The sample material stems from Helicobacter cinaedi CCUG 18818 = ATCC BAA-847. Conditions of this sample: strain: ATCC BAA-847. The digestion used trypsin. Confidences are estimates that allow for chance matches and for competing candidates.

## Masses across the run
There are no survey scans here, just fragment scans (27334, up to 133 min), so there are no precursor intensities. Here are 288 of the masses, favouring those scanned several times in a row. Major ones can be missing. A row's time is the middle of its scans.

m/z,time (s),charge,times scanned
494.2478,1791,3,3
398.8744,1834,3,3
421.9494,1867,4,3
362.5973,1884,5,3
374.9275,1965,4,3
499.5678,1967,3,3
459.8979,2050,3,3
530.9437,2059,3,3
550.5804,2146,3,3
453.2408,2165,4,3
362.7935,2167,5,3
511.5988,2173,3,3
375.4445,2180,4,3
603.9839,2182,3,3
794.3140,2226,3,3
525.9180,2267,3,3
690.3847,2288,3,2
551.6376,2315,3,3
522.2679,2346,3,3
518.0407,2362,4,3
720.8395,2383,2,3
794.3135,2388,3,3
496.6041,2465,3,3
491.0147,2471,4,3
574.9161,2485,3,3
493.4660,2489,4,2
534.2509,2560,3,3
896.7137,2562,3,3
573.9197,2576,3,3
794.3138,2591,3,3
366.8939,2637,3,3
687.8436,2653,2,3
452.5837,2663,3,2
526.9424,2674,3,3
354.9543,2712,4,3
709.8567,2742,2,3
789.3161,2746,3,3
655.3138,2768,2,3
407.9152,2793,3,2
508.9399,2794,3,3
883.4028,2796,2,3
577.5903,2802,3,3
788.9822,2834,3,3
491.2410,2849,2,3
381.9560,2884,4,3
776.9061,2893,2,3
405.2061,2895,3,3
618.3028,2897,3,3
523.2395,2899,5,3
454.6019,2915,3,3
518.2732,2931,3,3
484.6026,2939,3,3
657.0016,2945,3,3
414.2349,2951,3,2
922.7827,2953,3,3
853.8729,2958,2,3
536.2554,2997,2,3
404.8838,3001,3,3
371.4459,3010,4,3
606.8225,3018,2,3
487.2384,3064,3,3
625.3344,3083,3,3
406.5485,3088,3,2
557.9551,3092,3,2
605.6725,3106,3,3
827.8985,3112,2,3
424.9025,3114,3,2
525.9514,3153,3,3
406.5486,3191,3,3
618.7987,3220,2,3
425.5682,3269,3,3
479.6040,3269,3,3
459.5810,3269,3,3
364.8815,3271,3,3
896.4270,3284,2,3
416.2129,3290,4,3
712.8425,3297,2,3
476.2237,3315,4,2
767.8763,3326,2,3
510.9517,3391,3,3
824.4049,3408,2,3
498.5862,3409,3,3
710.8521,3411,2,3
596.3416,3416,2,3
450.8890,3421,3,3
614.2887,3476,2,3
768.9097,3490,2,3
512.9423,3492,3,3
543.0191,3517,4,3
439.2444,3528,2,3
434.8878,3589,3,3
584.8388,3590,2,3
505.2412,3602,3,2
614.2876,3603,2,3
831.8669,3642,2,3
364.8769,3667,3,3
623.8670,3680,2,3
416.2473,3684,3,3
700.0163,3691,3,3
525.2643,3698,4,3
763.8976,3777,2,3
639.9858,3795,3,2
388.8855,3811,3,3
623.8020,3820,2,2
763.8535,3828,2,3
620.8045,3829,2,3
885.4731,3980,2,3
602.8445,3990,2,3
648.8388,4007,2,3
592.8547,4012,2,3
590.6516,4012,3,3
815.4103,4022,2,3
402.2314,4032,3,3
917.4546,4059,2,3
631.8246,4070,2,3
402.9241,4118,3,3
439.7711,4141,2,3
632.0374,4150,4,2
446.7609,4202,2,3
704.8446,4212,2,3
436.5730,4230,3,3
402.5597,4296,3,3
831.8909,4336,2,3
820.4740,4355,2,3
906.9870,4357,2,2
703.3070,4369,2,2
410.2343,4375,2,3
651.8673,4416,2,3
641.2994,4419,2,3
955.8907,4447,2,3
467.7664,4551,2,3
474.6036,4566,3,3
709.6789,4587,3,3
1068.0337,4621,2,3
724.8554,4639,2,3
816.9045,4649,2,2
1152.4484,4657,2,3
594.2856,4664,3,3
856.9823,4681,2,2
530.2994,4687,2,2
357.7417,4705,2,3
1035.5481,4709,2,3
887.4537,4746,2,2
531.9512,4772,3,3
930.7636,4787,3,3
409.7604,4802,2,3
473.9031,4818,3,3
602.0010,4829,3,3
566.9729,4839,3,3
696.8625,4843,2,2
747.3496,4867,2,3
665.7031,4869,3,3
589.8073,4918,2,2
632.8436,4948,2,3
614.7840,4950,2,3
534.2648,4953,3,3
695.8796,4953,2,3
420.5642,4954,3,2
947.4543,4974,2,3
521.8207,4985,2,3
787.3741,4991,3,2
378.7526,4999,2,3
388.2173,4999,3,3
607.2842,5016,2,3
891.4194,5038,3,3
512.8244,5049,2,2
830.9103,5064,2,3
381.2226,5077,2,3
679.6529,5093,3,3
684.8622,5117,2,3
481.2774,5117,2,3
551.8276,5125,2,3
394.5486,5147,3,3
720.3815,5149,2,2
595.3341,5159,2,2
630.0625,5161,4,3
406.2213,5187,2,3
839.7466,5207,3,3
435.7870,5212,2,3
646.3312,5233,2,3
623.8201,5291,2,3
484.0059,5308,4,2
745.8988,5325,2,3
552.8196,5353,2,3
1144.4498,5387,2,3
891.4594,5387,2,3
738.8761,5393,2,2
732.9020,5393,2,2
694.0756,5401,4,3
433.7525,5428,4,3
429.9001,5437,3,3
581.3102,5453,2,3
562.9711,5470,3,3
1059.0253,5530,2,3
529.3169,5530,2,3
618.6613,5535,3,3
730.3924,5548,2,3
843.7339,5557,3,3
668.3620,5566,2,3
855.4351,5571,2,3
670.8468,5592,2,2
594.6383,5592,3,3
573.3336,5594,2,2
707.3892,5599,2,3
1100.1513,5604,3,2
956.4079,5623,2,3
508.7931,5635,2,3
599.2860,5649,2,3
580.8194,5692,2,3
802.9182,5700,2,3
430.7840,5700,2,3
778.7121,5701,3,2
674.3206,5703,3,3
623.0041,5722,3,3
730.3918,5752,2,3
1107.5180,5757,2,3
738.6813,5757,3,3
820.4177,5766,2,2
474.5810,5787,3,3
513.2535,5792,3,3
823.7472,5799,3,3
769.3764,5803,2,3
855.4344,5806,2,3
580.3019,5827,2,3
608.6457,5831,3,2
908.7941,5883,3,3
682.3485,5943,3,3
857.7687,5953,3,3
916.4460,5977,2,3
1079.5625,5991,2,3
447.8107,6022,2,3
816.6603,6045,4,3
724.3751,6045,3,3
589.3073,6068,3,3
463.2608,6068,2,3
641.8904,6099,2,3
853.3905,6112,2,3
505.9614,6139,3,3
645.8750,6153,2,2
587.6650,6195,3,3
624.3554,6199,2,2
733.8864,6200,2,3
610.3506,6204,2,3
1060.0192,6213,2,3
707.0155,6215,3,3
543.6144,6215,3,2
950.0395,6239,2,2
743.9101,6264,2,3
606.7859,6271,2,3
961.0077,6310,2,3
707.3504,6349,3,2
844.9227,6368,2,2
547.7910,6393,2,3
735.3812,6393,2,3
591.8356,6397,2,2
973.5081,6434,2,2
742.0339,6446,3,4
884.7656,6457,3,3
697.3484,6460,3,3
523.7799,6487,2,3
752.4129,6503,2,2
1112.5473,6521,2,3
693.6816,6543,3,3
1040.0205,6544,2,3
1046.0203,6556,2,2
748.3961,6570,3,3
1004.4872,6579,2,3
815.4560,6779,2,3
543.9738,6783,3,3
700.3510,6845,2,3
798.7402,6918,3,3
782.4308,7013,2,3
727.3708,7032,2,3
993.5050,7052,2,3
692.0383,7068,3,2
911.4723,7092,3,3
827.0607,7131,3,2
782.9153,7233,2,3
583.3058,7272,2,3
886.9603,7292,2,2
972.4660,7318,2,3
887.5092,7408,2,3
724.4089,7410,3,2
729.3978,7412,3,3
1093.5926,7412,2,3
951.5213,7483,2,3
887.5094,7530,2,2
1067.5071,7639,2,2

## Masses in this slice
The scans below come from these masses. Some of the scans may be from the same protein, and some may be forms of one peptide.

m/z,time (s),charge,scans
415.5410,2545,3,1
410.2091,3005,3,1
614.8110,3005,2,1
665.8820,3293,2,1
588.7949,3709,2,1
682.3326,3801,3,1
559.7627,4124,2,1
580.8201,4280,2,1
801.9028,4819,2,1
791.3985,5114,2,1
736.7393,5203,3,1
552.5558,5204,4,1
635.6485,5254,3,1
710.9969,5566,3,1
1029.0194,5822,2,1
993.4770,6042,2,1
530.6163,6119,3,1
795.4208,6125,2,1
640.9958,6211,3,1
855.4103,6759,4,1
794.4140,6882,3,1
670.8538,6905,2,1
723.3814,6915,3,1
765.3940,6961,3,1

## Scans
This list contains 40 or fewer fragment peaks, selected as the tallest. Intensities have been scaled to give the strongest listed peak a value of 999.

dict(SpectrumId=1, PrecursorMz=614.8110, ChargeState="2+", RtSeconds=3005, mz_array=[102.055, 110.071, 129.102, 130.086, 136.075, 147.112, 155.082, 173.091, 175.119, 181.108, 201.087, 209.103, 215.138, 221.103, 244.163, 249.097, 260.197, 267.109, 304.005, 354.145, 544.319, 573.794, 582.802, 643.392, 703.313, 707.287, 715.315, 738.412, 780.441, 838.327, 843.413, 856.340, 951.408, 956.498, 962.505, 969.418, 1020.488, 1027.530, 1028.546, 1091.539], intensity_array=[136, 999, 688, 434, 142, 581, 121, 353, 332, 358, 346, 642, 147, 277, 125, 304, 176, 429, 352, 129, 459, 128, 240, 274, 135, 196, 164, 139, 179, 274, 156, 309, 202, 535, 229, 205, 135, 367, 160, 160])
Interpretation: EHSHSFMLIK
Probability correct: 0.99
From: Class II Aldolase and Adducin domain protein (HCBAA847_2078, A0AAI8MPH7)
Peak assignments: 102.055 -> a1 | 110.071 -> imm(H) | 129.102 -> y1-H2O | 130.086 -> y1-NH3 | 147.112 -> y1 | 249.097 -> b2-H2O | 260.197 -> y2 | 267.109 -> b2 | 354.145 -> b3 | 707.287 -> b6-H2O | 738.412 -> y6 | 838.327 -> b7-H2O | 856.340 -> b7 | 951.408 -> b8-H2O | 962.505 -> y8 | 969.418 -> b8

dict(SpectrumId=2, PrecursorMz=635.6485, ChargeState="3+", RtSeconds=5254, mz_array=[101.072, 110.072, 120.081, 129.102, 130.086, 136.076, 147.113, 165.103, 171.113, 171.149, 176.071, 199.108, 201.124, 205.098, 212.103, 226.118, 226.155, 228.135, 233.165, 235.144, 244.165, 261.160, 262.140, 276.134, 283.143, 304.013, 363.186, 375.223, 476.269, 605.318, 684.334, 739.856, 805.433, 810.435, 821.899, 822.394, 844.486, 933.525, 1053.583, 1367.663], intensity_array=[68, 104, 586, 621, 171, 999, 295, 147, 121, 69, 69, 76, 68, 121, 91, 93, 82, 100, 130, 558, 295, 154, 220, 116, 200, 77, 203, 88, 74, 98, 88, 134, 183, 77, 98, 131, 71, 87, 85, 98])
Interpretation: VYFQGDDFKTVEITDK
Probability correct: 0.99
From: Flagellar hook-associated protein 1 (flgK, A0AAI8MKI0)
Peak assignments: 101.072 -> imm(Q) | 120.081 -> imm(F) | 129.102 -> y1-H2O | 130.086 -> y1-NH3 | 136.076 -> imm(Y) | 147.113 -> y1 | 201.124 -> internal-TV | 235.144 -> a2 | 262.140 -> y2 | 276.134 -> internal-FQ | 363.186 -> y3 | 476.269 -> y4 | 605.318 -> y5 | 684.334 -> y12^2+ | 739.856 -> y13-NH3^2+ | 805.433 -> y7 | 821.899 -> y14^2+ | 822.394 -> b14^2+ | 933.525 -> y8 | 1367.663 -> y12

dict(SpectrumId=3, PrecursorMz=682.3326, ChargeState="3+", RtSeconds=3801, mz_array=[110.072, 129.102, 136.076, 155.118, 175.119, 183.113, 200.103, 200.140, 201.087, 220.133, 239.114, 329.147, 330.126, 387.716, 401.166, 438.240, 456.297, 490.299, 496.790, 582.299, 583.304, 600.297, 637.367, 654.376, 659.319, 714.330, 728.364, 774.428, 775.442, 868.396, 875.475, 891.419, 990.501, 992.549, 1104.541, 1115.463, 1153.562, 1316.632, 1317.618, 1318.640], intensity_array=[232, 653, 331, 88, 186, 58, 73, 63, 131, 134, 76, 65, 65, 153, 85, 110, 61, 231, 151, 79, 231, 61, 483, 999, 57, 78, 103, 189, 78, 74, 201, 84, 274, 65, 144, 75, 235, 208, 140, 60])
Interpretation: KAAEEAQYYDTHFTTLR selected as M+1
Probability correct: 0.99
From: Flagellar hook-associated protein 1 (flgK, A0AAI8MKI0)
Peak assignments: 110.072 -> imm(H) | 136.076 -> imm(Y) | 175.119 -> y1 | 183.113 -> b2-NH3 | 200.103 -> internal-AQ | 200.140 -> b2 | 201.087 -> internal-AE | 239.114 -> internal-TH | 329.147 -> internal-EAQ | 387.716 -> y6^2+ | 401.166 -> internal-AAEE | 438.240 -> y7^2+ | 490.299 -> y4 | 600.297 -> b6 | 637.367 -> y5 | 714.330 -> y11-NH3^2+ | 728.364 -> b7 | 774.428 -> y6 | 875.475 -> y7 | 891.419 -> b8 | 990.501 -> y8 | 1153.562 -> y9 | 1316.632 -> y10

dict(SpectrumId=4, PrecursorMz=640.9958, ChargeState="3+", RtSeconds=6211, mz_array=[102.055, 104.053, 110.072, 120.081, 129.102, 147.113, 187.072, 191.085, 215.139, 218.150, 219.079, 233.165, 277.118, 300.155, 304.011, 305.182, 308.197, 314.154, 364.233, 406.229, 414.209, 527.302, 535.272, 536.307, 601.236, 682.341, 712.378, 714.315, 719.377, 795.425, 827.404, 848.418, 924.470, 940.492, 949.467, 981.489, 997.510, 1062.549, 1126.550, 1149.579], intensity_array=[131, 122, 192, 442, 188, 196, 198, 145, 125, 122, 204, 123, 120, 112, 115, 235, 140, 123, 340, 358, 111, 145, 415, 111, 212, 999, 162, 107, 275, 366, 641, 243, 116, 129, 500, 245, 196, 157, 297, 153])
Interpretation: ILHYNADLGEIFETSAK
Probability correct: 0.99
From: Class II Aldolase and Adducin domain protein (HCBAA847_2078, A0AAI8MPH7)
Peak assignments: 102.055 -> imm(E) | 110.072 -> imm(H) | 120.081 -> imm(F) | 129.102 -> y1-H2O | 147.113 -> y1 | 187.072 -> internal-AD | 218.150 -> y2 | 277.118 -> internal-FE | 300.155 -> internal-ADL | 305.182 -> y3 | 364.233 -> b3 | 406.229 -> y4 | 414.209 -> b7^2+ | 527.302 -> b4 | 535.272 -> y5 | 682.341 -> y6 | 712.378 -> b6 | 795.425 -> y7 | 827.404 -> b7 | 924.470 -> y8 | 940.492 -> b8 | 981.489 -> y9 | 997.510 -> b9 | 1126.550 -> b10

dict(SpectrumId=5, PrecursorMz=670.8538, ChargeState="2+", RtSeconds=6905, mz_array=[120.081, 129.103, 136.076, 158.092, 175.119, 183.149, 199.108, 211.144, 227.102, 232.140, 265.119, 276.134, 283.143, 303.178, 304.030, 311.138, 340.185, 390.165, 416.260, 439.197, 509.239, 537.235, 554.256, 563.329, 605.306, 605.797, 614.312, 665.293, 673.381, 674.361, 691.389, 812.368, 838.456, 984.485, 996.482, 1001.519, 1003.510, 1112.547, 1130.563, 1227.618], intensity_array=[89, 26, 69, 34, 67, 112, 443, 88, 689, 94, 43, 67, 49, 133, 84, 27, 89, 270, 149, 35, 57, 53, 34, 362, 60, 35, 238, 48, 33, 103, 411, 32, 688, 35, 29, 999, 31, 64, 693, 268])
Interpretation: IPEYFQFLAGR
Probability correct: 0.99
From: Flagellar hook-associated protein 1 (flgK, A0AAI8MKI0)
Peak assignments: 120.081 -> imm(F) | 136.076 -> imm(Y) | 158.092 -> y1-NH3 | 175.119 -> y1 | 183.149 -> a2 | 199.108 -> internal-PE-CO | 211.144 -> b2 | 227.102 -> internal-PE | 232.140 -> y2 | 276.134 -> internal-FQ | 283.143 -> internal-YF-CO | 303.178 -> y3 | 311.138 -> internal-YF | 340.185 -> b3 | 390.165 -> internal-PEY | 416.260 -> y4 | 439.197 -> internal-YFQ | 537.235 -> internal-PEYF | 563.329 -> y5 | 605.306 -> y10-H2O^2+ | 605.797 -> y10-NH3^2+ | 614.312 -> y10^2+ | 665.293 -> internal-PEYFQ | 674.361 -> y6-NH3 | 691.389 -> y6 | 838.456 -> y7 | 984.485 -> y8-NH3 | 1001.519 -> y8 | 1112.547 -> y9-H2O | 1130.563 -> y9 | 1227.618 -> y10

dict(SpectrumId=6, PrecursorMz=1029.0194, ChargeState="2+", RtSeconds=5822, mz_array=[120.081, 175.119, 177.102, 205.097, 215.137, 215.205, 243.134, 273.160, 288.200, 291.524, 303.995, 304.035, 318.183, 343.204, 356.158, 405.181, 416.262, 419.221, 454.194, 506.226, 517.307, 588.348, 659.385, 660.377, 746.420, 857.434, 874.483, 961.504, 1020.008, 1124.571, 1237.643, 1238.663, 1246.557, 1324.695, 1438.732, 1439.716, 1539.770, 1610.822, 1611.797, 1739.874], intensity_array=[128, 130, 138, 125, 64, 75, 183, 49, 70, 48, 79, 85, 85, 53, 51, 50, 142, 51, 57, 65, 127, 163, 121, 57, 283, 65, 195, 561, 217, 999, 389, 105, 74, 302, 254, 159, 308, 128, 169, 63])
Interpretation: GFIEATNSIYSQSAATQIR
Probability correct: 0.99
From: Flagellar hook-associated protein 1 (flgK, A0AAI8MKI0)
Peak assignments: 120.081 -> imm(F) | 175.119 -> y1 | 177.102 -> a2 | 205.097 -> b2 | 215.137 -> internal-IE-CO | 243.134 -> internal-IE | 288.200 -> y2 | 318.183 -> b3 | 416.262 -> y3 | 517.307 -> y4 | 588.348 -> y5 | 659.385 -> y6 | 746.420 -> y7 | 857.434 -> y8-NH3 | 874.483 -> y8 | 961.504 -> y9 | 1020.008 -> precursor-H2O^2+ | 1124.571 -> y10 | 1237.643 -> y11 | 1324.695 -> y12 | 1438.732 -> y13 | 1539.770 -> y14 | 1610.822 -> y15 | 1739.874 -> y16

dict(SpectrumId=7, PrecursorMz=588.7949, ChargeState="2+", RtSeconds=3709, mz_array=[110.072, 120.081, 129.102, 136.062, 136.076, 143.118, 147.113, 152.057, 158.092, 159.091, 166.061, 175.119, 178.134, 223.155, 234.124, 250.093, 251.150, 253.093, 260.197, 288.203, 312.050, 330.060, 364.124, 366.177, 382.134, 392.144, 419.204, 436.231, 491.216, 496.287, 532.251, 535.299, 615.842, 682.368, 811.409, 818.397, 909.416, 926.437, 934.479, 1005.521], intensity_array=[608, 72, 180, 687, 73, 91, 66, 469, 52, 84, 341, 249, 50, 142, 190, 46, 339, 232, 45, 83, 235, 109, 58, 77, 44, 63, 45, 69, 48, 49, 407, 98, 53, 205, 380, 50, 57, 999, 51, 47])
Interpretation: IHDEFVFNR
Probability correct: 0.99
From: Flagellar hook-associated protein 1 (flgK, A0AAI8MKI0)
Peak assignments: 110.072 -> imm(H) | 120.081 -> imm(F) | 158.092 -> y1-NH3 | 175.119 -> y1 | 223.155 -> a2 | 251.150 -> b2 | 253.093 -> internal-HD | 364.124 -> internal-HDE-H2O | 366.177 -> b3 | 382.134 -> internal-HDE | 392.144 -> internal-DEF | 419.204 -> y3-NH3 | 436.231 -> y3 | 491.216 -> internal-DEFV | 532.251 -> y8^2+ | 535.299 -> y4 | 682.368 -> y5 | 811.409 -> y6 | 909.416 -> y7-NH3 | 926.437 -> y7

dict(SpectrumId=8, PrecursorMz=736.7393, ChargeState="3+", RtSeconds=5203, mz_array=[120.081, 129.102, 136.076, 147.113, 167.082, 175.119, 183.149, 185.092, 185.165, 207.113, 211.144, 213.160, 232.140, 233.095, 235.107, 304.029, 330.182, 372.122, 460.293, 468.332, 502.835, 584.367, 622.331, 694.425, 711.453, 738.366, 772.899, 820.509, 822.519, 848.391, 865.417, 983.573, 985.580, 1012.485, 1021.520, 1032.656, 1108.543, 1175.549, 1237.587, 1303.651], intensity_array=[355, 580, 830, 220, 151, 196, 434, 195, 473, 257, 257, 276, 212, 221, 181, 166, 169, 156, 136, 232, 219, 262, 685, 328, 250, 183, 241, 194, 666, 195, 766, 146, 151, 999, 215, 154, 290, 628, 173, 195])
Interpretation: VLVRPEKPLYFQDYNLGR selected as M+1
Probability correct: 0.99
From: Flagellar hook-associated protein 1 (flgK, A0AAI8MKI0)
Peak assignments: 120.081 -> imm(F) | 136.076 -> imm(Y) | 175.119 -> y1 | 183.149 -> internal-PL-CO | 185.165 -> a2 | 211.144 -> internal-PL | 213.160 -> b2 | 232.140 -> y2 | 460.293 -> b8^2+ | 468.332 -> b4 | 622.331 -> y5 | 694.425 -> b6 | 822.519 -> b7 | 848.391 -> y7-NH3 | 865.417 -> y7 | 1012.485 -> y8 | 1032.656 -> b9 | 1175.549 -> y9

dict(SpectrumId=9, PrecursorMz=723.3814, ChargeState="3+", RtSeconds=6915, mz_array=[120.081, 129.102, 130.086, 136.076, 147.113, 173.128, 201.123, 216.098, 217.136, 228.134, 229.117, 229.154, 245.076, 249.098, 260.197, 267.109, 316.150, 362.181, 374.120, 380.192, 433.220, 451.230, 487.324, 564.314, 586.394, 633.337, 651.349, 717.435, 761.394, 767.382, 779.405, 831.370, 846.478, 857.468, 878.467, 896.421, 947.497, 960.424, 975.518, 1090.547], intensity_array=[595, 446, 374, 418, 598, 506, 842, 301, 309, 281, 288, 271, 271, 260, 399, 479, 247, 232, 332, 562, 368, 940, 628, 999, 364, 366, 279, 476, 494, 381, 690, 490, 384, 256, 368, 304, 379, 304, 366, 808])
Interpretation: EHLAISQVSLDEEMVNLIK
Probability correct: 0.99
From: Flagellar hook-associated protein 1 (flgK, A0AAI8MKI0)
Peak assignments: 129.102 -> y1-H2O | 130.086 -> y1-NH3 | 147.113 -> y1 | 173.128 -> internal-IS-CO | 201.123 -> internal-IS | 216.098 -> internal-SQ | 228.134 -> internal-QV | 229.117 -> internal-LD | 245.076 -> internal-DE | 249.098 -> b2-H2O | 260.197 -> y2 | 267.109 -> b2 | 316.150 -> internal-SLD | 362.181 -> b3-H2O | 374.120 -> internal-DEE | 380.192 -> b3 | 433.220 -> b4-H2O | 451.230 -> b4 | 487.324 -> y4 | 564.314 -> b5 | 586.394 -> y5 | 633.337 -> b6-H2O | 651.349 -> b6 | 717.435 -> y6 | 761.394 -> b7-H2O | 779.405 -> b7 | 846.478 -> y7 | 878.467 -> b8 | 947.497 -> b9-H2O | 975.518 -> y8 | 1090.547 -> y9

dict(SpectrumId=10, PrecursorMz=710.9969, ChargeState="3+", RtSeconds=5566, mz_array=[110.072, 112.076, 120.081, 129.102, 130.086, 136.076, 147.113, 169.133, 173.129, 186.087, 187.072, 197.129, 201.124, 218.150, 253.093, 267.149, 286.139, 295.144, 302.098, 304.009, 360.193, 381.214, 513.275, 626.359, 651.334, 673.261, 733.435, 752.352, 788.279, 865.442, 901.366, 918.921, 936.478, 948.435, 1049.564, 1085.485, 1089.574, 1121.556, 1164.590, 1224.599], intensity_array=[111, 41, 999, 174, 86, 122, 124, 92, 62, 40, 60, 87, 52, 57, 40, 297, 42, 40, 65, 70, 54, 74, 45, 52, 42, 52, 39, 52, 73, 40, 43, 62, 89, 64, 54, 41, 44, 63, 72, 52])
Interpretation: FFN(deam)GEYAHDIALNQEYAK
Probability correct: 0.90
From: Flagellar hook-associated protein 1 (flgK, A0AAI8MKI0)
Peak assignments: 110.072 -> imm(H) | 120.081 -> imm(F) | 129.102 -> y1-H2O | 130.086 -> y1-NH3 | 136.076 -> imm(Y) | 147.113 -> y1 | 187.072 -> internal-GE | 201.124 -> y2-NH3 | 218.150 -> y2 | 253.093 -> internal-HD | 267.149 -> a2 | 295.144 -> b2 | 302.098 -> internal-N(deam)GE | 381.214 -> y3 | 651.334 -> y11^2+ | 752.352 -> y6 | 865.442 -> y7 | 918.921 -> y16^2+ | 936.478 -> y8 | 1049.564 -> y9 | 1164.590 -> y10

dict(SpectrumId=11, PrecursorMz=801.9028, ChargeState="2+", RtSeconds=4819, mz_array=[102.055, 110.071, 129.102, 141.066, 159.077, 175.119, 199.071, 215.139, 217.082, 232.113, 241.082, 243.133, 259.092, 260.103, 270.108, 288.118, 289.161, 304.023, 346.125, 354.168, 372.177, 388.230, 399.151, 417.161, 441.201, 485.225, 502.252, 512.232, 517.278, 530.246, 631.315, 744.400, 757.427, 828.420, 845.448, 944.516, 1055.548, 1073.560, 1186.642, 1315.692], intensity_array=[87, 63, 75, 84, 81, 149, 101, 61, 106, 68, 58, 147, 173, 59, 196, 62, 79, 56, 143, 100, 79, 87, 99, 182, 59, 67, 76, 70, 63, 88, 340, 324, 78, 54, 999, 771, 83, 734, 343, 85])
Interpretation: ASEELEVTINEVNR
Probability correct: 0.99
From: Flagellar hook-associated protein 1 (flgK, A0AAI8MKI0)
Peak assignments: 102.055 -> imm(E) | 141.066 -> b2-H2O | 159.077 -> b2 | 175.119 -> y1 | 199.071 -> internal-SE-H2O | 215.139 -> internal-TI | 217.082 -> internal-SE | 241.082 -> internal-EE-H2O | 243.133 -> internal-EL | 259.092 -> internal-EE | 270.108 -> b3-H2O | 288.118 -> b3 | 289.161 -> y2 | 346.125 -> internal-SEE | 354.168 -> internal-EEL-H2O | 372.177 -> internal-EEL | 388.230 -> y3 | 399.151 -> b4-H2O | 417.161 -> b4 | 502.252 -> a5 | 512.232 -> b5-H2O | 517.278 -> y4 | 530.246 -> b5 | 631.315 -> y5 | 744.400 -> y6 | 828.420 -> y7-NH3 | 845.448 -> y7 | 944.516 -> y8 | 1055.548 -> y9-H2O | 1073.560 -> y9 | 1186.642 -> y10 | 1315.692 -> y11

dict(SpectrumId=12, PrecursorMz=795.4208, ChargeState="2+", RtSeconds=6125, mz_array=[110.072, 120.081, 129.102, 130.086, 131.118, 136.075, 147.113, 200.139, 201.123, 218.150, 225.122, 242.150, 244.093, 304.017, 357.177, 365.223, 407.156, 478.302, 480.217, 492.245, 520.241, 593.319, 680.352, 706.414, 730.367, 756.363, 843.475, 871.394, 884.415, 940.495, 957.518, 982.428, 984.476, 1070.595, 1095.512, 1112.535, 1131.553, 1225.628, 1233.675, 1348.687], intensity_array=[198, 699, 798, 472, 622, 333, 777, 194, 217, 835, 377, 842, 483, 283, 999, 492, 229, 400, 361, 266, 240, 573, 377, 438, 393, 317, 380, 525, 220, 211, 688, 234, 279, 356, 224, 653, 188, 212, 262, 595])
Interpretation: IQDYINHLDIFAK
Probability correct: 0.99
From: Flagellar hook-associated protein 1 (flgK, A0AAI8MKI0)
Peak assignments: 110.072 -> imm(H) | 120.081 -> imm(F) | 129.102 -> y1-H2O | 130.086 -> y1-NH3 | 136.075 -> imm(Y) | 147.113 -> y1 | 200.139 -> y2-H2O | 201.123 -> y2-NH3 | 218.150 -> y2 | 225.122 -> b2-NH3 | 242.150 -> b2 | 244.093 -> internal-QD | 357.177 -> b3 | 365.223 -> y3 | 407.156 -> internal-QDY | 478.302 -> y4 | 480.217 -> internal-NHLD | 492.245 -> a4 | 520.241 -> b4 | 593.319 -> y5 | 706.414 -> y6 | 730.367 -> y12-NH3^2+ | 843.475 -> y7 | 884.415 -> b7 | 940.495 -> y8-NH3 | 957.518 -> y8 | 1070.595 -> y9 | 1095.512 -> b9-NH3 | 1112.535 -> b9 | 1225.628 -> b10 | 1233.675 -> y10 | 1348.687 -> y11

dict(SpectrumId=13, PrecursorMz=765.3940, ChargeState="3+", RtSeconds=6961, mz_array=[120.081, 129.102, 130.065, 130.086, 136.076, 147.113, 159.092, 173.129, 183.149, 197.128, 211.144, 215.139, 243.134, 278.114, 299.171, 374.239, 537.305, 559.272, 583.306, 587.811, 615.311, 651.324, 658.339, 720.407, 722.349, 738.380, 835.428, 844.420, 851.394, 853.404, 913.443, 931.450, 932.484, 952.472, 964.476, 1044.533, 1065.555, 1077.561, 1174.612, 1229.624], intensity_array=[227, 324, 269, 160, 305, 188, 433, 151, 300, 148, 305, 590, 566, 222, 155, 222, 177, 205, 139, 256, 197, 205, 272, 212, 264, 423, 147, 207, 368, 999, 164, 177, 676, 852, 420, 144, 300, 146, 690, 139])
Interpretation: SDKLDVWSLNALVDSNYNIK
Probability correct: 0.99
From: Flagellar hook-associated protein 1 (flgK, A0AAI8MKI0)
Peak assignments: 129.102 -> y1-H2O | 130.086 -> y1-NH3 | 136.076 -> imm(Y) | 147.113 -> y1 | 159.092 -> imm(W) | 278.114 -> internal-NY | 299.171 -> internal-LNA | 374.239 -> y3 | 537.305 -> y4 | 559.272 -> b5 | 615.311 -> b11^2+ | 658.339 -> b6 | 738.380 -> y6 | 844.420 -> b7 | 853.404 -> y7 | 913.443 -> b8-H2O | 931.450 -> b8 | 952.472 -> y8 | 1044.533 -> b9 | 1065.555 -> y9 | 1229.624 -> b11

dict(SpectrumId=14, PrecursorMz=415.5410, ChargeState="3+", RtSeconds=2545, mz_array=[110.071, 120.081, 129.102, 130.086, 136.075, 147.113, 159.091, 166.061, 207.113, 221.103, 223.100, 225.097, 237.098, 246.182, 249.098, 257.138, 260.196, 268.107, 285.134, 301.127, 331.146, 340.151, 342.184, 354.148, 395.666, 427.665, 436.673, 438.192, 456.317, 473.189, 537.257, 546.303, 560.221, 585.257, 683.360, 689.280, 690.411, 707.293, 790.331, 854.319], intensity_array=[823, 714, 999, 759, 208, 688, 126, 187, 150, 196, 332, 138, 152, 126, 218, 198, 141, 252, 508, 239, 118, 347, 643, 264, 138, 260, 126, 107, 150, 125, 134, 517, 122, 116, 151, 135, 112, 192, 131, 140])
Interpretation: EHSHSFM(ox)LIK
Probability correct: 0.90
From: Class II Aldolase and Adducin domain protein (HCBAA847_2078, A0AAI8MPH7)
Peak assignments: 110.071 -> imm(H) | 120.081 -> imm(F) | 129.102 -> y1-H2O | 130.086 -> y1-NH3 | 147.113 -> y1 | 225.097 -> internal-HS | 237.098 -> b4-H2O^2+ | 249.098 -> b2-H2O | 260.196 -> y2 | 354.148 -> b6-H2O^2+ | 427.665 -> b7-H2O^2+ | 436.673 -> b7^2+ | 456.317 -> y4-CH4SO | 473.189 -> b4-H2O | 560.221 -> b5-H2O | 707.293 -> b6-H2O | 854.319 -> b7-H2O

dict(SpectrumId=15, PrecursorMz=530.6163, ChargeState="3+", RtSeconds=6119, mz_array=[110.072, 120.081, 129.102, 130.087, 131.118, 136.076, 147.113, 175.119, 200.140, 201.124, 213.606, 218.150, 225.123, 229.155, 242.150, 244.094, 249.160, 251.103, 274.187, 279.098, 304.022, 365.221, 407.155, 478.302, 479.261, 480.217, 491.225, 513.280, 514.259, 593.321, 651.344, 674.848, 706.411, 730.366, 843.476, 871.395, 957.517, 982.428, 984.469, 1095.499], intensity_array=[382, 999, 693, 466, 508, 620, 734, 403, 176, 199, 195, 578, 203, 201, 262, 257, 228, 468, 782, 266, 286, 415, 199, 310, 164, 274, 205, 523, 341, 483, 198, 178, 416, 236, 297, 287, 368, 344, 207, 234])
Same neutral mass as scan 12, in a different charge state and at about the same time. Shared peaks include that scan's b2, y1, y2, y3, y4, y6, y7 and y8.
Interpretation: IQDYINHLDIFAK
Probability correct: 0.99
From: Flagellar hook-associated protein 1 (flgK, A0AAI8MKI0)
Peak assignments: 110.072 -> imm(H) | 120.081 -> imm(F) | 129.102 -> y1-H2O | 130.087 -> y1-NH3 | 136.076 -> imm(Y) | 147.113 -> y1 | 200.140 -> y2-H2O | 201.124 -> y2-NH3 | 218.150 -> y2 | 225.123 -> b2-NH3 | 242.150 -> b2 | 244.094 -> internal-QD | 251.103 -> internal-DY-CO | 279.098 -> internal-DY | 365.221 -> y3 | 407.155 -> internal-QDY | 478.302 -> y4 | 479.261 -> y8^2+ | 480.217 -> internal-NHLD | 674.848 -> y11^2+ | 706.411 -> y6 | 730.366 -> y12-NH3^2+ | 843.476 -> y7 | 957.517 -> y8 | 1095.499 -> b9-NH3

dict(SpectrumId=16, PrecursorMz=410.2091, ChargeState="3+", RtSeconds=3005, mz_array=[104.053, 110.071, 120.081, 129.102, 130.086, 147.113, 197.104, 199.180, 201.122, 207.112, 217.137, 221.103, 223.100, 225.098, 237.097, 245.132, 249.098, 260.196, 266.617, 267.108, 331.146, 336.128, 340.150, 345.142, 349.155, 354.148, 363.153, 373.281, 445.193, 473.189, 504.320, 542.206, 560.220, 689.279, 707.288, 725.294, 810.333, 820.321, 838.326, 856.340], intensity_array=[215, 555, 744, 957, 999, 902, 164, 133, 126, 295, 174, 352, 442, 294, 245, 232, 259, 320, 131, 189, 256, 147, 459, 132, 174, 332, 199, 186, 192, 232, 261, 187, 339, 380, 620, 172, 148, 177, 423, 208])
The same neutral mass as scan 1, at another charge and at about the same time. Recurring here: that scan's b2, b7, y1 and y2.
Interpretation: EHSHSFMLIK
Probability correct: 0.99
From: Class II Aldolase and Adducin domain protein (HCBAA847_2078, A0AAI8MPH7)
Peak assignments: 104.053 -> imm(M) | 110.071 -> imm(H) | 120.081 -> imm(F) | 129.102 -> y1-H2O | 130.086 -> y1-NH3 | 147.113 -> y1 | 197.104 -> internal-HS-CO | 217.137 -> internal-ML-CO | 225.098 -> internal-HS | 237.097 -> b4-H2O^2+ | 245.132 -> internal-ML | 249.098 -> b2-H2O | 260.196 -> y2 | 267.108 -> b2 | 336.128 -> b3-H2O | 354.148 -> b6-H2O^2+ | 363.153 -> b6^2+ | 373.281 -> y3 | 473.189 -> b4-H2O | 504.320 -> y4 | 560.220 -> b5-H2O | 707.288 -> b6-H2O | 725.294 -> b6 | 838.326 -> b7-H2O | 856.340 -> b7

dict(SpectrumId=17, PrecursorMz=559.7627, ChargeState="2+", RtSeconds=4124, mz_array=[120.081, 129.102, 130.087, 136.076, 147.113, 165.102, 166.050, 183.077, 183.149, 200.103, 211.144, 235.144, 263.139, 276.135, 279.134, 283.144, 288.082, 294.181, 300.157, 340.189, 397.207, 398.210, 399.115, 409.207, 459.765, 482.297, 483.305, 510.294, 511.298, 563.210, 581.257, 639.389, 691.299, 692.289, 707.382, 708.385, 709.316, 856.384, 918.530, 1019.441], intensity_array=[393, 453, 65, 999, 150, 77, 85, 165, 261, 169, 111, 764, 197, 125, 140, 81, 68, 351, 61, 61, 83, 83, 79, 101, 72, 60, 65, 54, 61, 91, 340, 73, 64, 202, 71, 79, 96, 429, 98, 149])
Interpretation: VYFQGDDFK
Probability correct: 0.99
From: Flagellar hook-associated protein 1 (flgK, A0AAI8MKI0)
Peak assignments: 120.081 -> imm(F) | 129.102 -> y1-H2O | 130.087 -> y1-NH3 | 136.076 -> imm(Y) | 147.113 -> y1 | 235.144 -> a2 | 263.139 -> b2 | 276.135 -> internal-FQ | 288.082 -> internal-GDD | 294.181 -> y2 | 409.207 -> y3 | 581.257 -> y5 | 691.299 -> y6-H2O | 692.289 -> y6-NH3 | 709.316 -> y6 | 856.384 -> y7 | 1019.441 -> y8

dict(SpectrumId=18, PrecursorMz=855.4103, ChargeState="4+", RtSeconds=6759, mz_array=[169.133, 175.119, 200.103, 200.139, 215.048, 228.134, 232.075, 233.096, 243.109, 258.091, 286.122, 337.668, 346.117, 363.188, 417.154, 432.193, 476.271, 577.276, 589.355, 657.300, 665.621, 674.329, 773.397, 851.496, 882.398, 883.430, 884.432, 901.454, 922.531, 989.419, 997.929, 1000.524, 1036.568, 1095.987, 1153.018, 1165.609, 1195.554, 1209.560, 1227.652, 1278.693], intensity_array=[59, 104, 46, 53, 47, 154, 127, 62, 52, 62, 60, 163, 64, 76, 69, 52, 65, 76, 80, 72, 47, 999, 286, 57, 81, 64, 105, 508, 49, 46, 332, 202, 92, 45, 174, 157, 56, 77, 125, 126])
Interpretation: unknown
Several fragments fit a peptide of similar m/z: MTAQLENAYVLLTDK (2+, m/z 855.44): 233.096 -> b2 | 363.188 -> y3 | 432.193 -> b4 | 476.271 -> y4 | 589.355 -> y5 | 922.531 -> y8 | 1036.568 -> y9 | 1165.609 -> y10 | 1278.693 -> y11

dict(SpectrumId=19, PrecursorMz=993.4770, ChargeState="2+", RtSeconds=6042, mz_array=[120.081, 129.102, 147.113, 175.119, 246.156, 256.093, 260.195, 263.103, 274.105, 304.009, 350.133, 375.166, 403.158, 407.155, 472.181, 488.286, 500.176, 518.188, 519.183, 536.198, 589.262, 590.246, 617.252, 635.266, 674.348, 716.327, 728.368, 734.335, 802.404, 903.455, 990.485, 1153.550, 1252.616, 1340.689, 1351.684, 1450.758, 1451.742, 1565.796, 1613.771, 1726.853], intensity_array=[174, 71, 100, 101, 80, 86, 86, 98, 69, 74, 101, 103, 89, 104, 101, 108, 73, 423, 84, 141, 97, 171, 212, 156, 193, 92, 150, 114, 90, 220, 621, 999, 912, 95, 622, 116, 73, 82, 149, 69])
Interpretation: EGSFDVVVYSTQGEEIAR
Probability correct: 0.99
From: Flagellar hook-associated protein 1 (flgK, A0AAI8MKI0)
Peak assignments: 120.081 -> imm(F) | 175.119 -> y1 | 246.156 -> y2 | 256.093 -> b3-H2O | 263.103 -> internal-FD | 274.105 -> b3 | 350.133 -> internal-SFD | 403.158 -> b4-H2O | 407.155 -> internal-GSFD | 488.286 -> y4 | 518.188 -> b5-H2O | 536.198 -> b5 | 617.252 -> b6-H2O | 635.266 -> b6 | 674.348 -> y6 | 716.327 -> b7-H2O | 734.335 -> b7 | 802.404 -> y7 | 903.455 -> y8 | 990.485 -> y9 | 1153.550 -> y10 | 1252.616 -> y11 | 1351.684 -> y12 | 1450.758 -> y13 | 1565.796 -> y14
Probable co-eluting peptide: ARDNLASPSLSIDASDLIK (2+, m/z 993.53): 147.113 -> y1 | 260.195 -> y2 | 728.368 -> b7 | 1340.689 -> b13 | 1613.771 -> b16 | 1726.853 -> b17

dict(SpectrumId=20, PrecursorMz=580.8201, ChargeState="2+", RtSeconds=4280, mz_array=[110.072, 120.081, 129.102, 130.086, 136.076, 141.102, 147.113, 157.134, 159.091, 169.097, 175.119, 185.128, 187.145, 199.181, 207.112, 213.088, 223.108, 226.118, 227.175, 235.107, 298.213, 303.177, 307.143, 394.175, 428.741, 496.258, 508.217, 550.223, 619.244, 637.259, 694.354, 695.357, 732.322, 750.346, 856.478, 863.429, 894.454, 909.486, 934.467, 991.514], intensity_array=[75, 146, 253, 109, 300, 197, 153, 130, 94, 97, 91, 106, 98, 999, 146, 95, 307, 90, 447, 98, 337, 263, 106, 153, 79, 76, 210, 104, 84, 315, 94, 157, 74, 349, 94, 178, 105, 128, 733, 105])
Interpretation: IIALIENSC(cam)K
Probability correct: 0.99
From: Class II Aldolase and Adducin domain protein (HCBAA847_2078, A0AAI8MPH7)
Peak assignments: 129.102 -> y1-H2O | 130.086 -> y1-NH3 | 147.113 -> y1 | 157.134 -> internal-IA-CO | 185.128 -> internal-IA | 199.181 -> a2 | 227.175 -> b2 | 298.213 -> b3 | 307.143 -> y2 | 394.175 -> y3 | 508.217 -> y4 | 619.244 -> y5-H2O | 637.259 -> y5 | 750.346 -> y6 | 863.429 -> y7 | 934.467 -> y8

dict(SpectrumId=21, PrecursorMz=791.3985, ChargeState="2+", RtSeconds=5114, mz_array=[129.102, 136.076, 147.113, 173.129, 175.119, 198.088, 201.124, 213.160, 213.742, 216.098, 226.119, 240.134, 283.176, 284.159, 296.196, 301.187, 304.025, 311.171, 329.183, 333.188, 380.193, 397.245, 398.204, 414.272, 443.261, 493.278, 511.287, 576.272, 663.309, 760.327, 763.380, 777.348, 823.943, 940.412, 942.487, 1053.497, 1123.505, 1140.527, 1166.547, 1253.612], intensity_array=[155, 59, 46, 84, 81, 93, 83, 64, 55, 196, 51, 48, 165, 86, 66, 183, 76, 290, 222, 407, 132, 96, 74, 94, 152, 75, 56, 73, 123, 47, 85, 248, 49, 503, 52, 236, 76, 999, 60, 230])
Interpretation: AGSLISLYNSGADGTR
Probability correct: 0.99
From: Flagellar hook-associated protein 1 (flgK, A0AAI8MKI0)
Peak assignments: 136.076 -> imm(Y) | 173.129 -> internal-SL-CO | 175.119 -> y1 | 198.088 -> b3-H2O | 201.124 -> internal-SL | 216.098 -> b3 | 301.187 -> a4 | 311.171 -> b4-H2O | 329.183 -> b4 | 333.188 -> y3 | 511.287 -> b6-H2O | 576.272 -> y6 | 663.309 -> y7 | 760.327 -> y8-NH3 | 777.348 -> y8 | 940.412 -> y9 | 1053.497 -> y10 | 1123.505 -> y11-NH3 | 1140.527 -> y11 | 1253.612 -> y12

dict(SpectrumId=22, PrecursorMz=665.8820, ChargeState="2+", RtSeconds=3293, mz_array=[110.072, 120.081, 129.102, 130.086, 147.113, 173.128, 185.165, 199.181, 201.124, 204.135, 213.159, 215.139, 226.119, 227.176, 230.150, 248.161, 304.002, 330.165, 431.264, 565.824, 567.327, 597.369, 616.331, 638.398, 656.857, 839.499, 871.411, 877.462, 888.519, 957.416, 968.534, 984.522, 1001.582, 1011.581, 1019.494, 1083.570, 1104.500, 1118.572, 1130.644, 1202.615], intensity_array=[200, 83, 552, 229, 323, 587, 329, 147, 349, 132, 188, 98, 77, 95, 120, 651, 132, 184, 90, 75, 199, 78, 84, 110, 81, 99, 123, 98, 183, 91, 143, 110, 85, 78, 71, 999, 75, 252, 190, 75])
Interpretation: TVEITDKIVQGK
Probability correct: 0.99
From: Flagellar hook-associated protein 1 (flgK, A0AAI8MKI0)
Peak assignments: 129.102 -> y1-H2O | 130.086 -> y1-NH3 | 147.113 -> y1 | 173.128 -> a2 | 201.124 -> b2 | 204.135 -> y2 | 330.165 -> b3 | 431.264 -> y4 | 565.824 -> y10^2+ | 888.519 -> y8 | 1130.644 -> y10
Probable co-eluting peptide: VLVERLEEDTK (2+, m/z 665.87): 213.159 -> b2 | 248.161 -> y2 | 597.369 -> b5 | 839.499 -> b7 | 1083.570 -> b9 | 1118.572 -> y9

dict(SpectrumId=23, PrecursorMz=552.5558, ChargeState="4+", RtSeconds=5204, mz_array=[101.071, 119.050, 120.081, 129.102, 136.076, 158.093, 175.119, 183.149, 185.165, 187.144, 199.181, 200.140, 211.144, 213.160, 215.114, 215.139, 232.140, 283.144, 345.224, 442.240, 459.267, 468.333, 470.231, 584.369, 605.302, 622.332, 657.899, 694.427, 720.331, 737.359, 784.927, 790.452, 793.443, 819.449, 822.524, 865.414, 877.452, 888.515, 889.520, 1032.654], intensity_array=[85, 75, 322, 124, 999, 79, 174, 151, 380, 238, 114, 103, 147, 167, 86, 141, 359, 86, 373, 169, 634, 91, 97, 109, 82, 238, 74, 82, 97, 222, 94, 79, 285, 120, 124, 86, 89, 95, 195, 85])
Interpretation: VLVRPEKPLYFQDYNLGR
Probability correct: 0.99
From: Flagellar hook-associated protein 1 (flgK, A0AAI8MKI0)
Peak assignments: 101.071 -> imm(Q) | 120.081 -> imm(F) | 136.076 -> imm(Y) | 158.093 -> y1-NH3 | 175.119 -> y1 | 183.149 -> internal-PL-CO | 185.165 -> a2 | 211.144 -> internal-PL | 213.160 -> b2 | 215.114 -> y2-NH3 | 232.140 -> y2 | 345.224 -> y3 | 442.240 -> y4-NH3 | 459.267 -> y4 | 468.333 -> b4 | 605.302 -> y5-NH3 | 622.332 -> y5 | 694.427 -> b6 | 720.331 -> y6-NH3 | 737.359 -> y6 | 784.927 -> b13-NH3^2+ | 793.443 -> b13^2+ | 822.524 -> b7 | 865.414 -> y7 | 1032.654 -> b9

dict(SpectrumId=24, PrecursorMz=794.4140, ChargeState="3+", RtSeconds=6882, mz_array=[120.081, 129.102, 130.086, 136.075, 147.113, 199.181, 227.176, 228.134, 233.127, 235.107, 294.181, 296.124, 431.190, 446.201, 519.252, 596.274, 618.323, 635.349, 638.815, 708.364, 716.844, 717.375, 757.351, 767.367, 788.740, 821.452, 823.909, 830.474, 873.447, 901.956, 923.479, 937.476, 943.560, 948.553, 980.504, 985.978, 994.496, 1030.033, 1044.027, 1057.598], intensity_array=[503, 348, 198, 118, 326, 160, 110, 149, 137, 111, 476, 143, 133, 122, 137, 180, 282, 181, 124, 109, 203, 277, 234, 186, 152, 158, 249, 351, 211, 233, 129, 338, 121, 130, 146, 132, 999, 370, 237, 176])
Interpretation: DRRDELEYNLQTLVGANVFK selected as M+1
Probability correct: 0.99
From: Flagellar hook-associated protein 1 (flgK, A0AAI8MKI0)
Peak assignments: 120.081 -> imm(F) | 129.102 -> y1-H2O | 130.086 -> y1-NH3 | 136.075 -> imm(Y) | 147.113 -> y1 | 228.134 -> internal-NL | 294.181 -> y2 | 519.252 -> internal-YNLQ | 596.274 -> b9^2+ | 618.323 -> y6-NH3 | 635.349 -> y6 | 716.844 -> b11^2+ | 767.367 -> b12^2+ | 823.909 -> b13^2+ | 830.474 -> y8-NH3 | 873.447 -> b14^2+ | 901.956 -> b15^2+ | 937.476 -> b16^2+ | 948.553 -> y9 | 985.978 -> b17-NH3^2+ | 994.496 -> b17^2+ | 1044.027 -> b18^2+

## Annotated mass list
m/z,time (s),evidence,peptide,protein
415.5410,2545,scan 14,EHSHSFM(ox)LIK,Class II Aldolase and Adducin domain protein (A0AAI8MPH7)
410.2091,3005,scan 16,EHSHSFMLIK,Class II Aldolase and Adducin domain protein (A0AAI8MPH7)
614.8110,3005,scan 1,EHSHSFMLIK,Class II Aldolase and Adducin domain protein (A0AAI8MPH7)
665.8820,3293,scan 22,TVEITDKIVQGK,flgK
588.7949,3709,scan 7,IHDEFVFNR,flgK
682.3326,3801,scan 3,KAAEEAQYYDTHFTTLR selected as M+1,flgK
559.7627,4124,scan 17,VYFQGDDFK,flgK
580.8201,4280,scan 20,IIALIENSC(cam)K,Class II Aldolase and Adducin domain protein (A0AAI8MPH7)
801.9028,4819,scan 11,ASEELEVTINEVNR,flgK
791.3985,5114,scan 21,AGSLISLYNSGADGTR,flgK
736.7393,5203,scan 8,VLVRPEKPLYFQDYNLGR selected as M+1,flgK
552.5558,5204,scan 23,VLVRPEKPLYFQDYNLGR,flgK
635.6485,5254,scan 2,VYFQGDDFKTVEITDK,flgK
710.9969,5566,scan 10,FFN(deam)GEYAHDIALNQEYAK,flgK
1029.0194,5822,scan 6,GFIEATNSIYSQSAATQIR,flgK
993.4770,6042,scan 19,EGSFDVVVYSTQGEEIAR,flgK
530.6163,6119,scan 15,IQDYINHLDIFAK,flgK
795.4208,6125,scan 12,IQDYINHLDIFAK,flgK
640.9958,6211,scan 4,ILHYNADLGEIFETSAK,Class II Aldolase and Adducin domain protein (A0AAI8MPH7)
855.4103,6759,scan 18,unlabelled,-
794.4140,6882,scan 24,DRRDELEYNLQTLVGANVFK selected as M+1,flgK
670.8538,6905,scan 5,IPEYFQFLAGR,flgK
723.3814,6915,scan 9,EHLAISQVSLDEEMVNLIK,flgK
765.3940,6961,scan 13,SDKLDVWSLNALVDSNYNIK,flgK

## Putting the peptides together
- Scans 1, 4, 14, 16 and 20: 3 peptides of Class II Aldolase and Adducin domain protein (HCBAA847_2078, A0AAI8MPH7). These scans cover residues 154-163 and 180-206 of its 209 residues.
- Scans 2, 3, 5, 6, 7, 8, 9, 10, 11, 12, 13, 15, 17, 19, 21, 22, 23 and 24: 16 peptides of Flagellar hook-associated protein 1 (flgK, A0AAI8MKI0). These scans cover residues 42-59, 69-77, 80-96, 162-175, 204-223, 276-312, 316-385, 465-482, 526-536 and 561-579 of its 606 residues.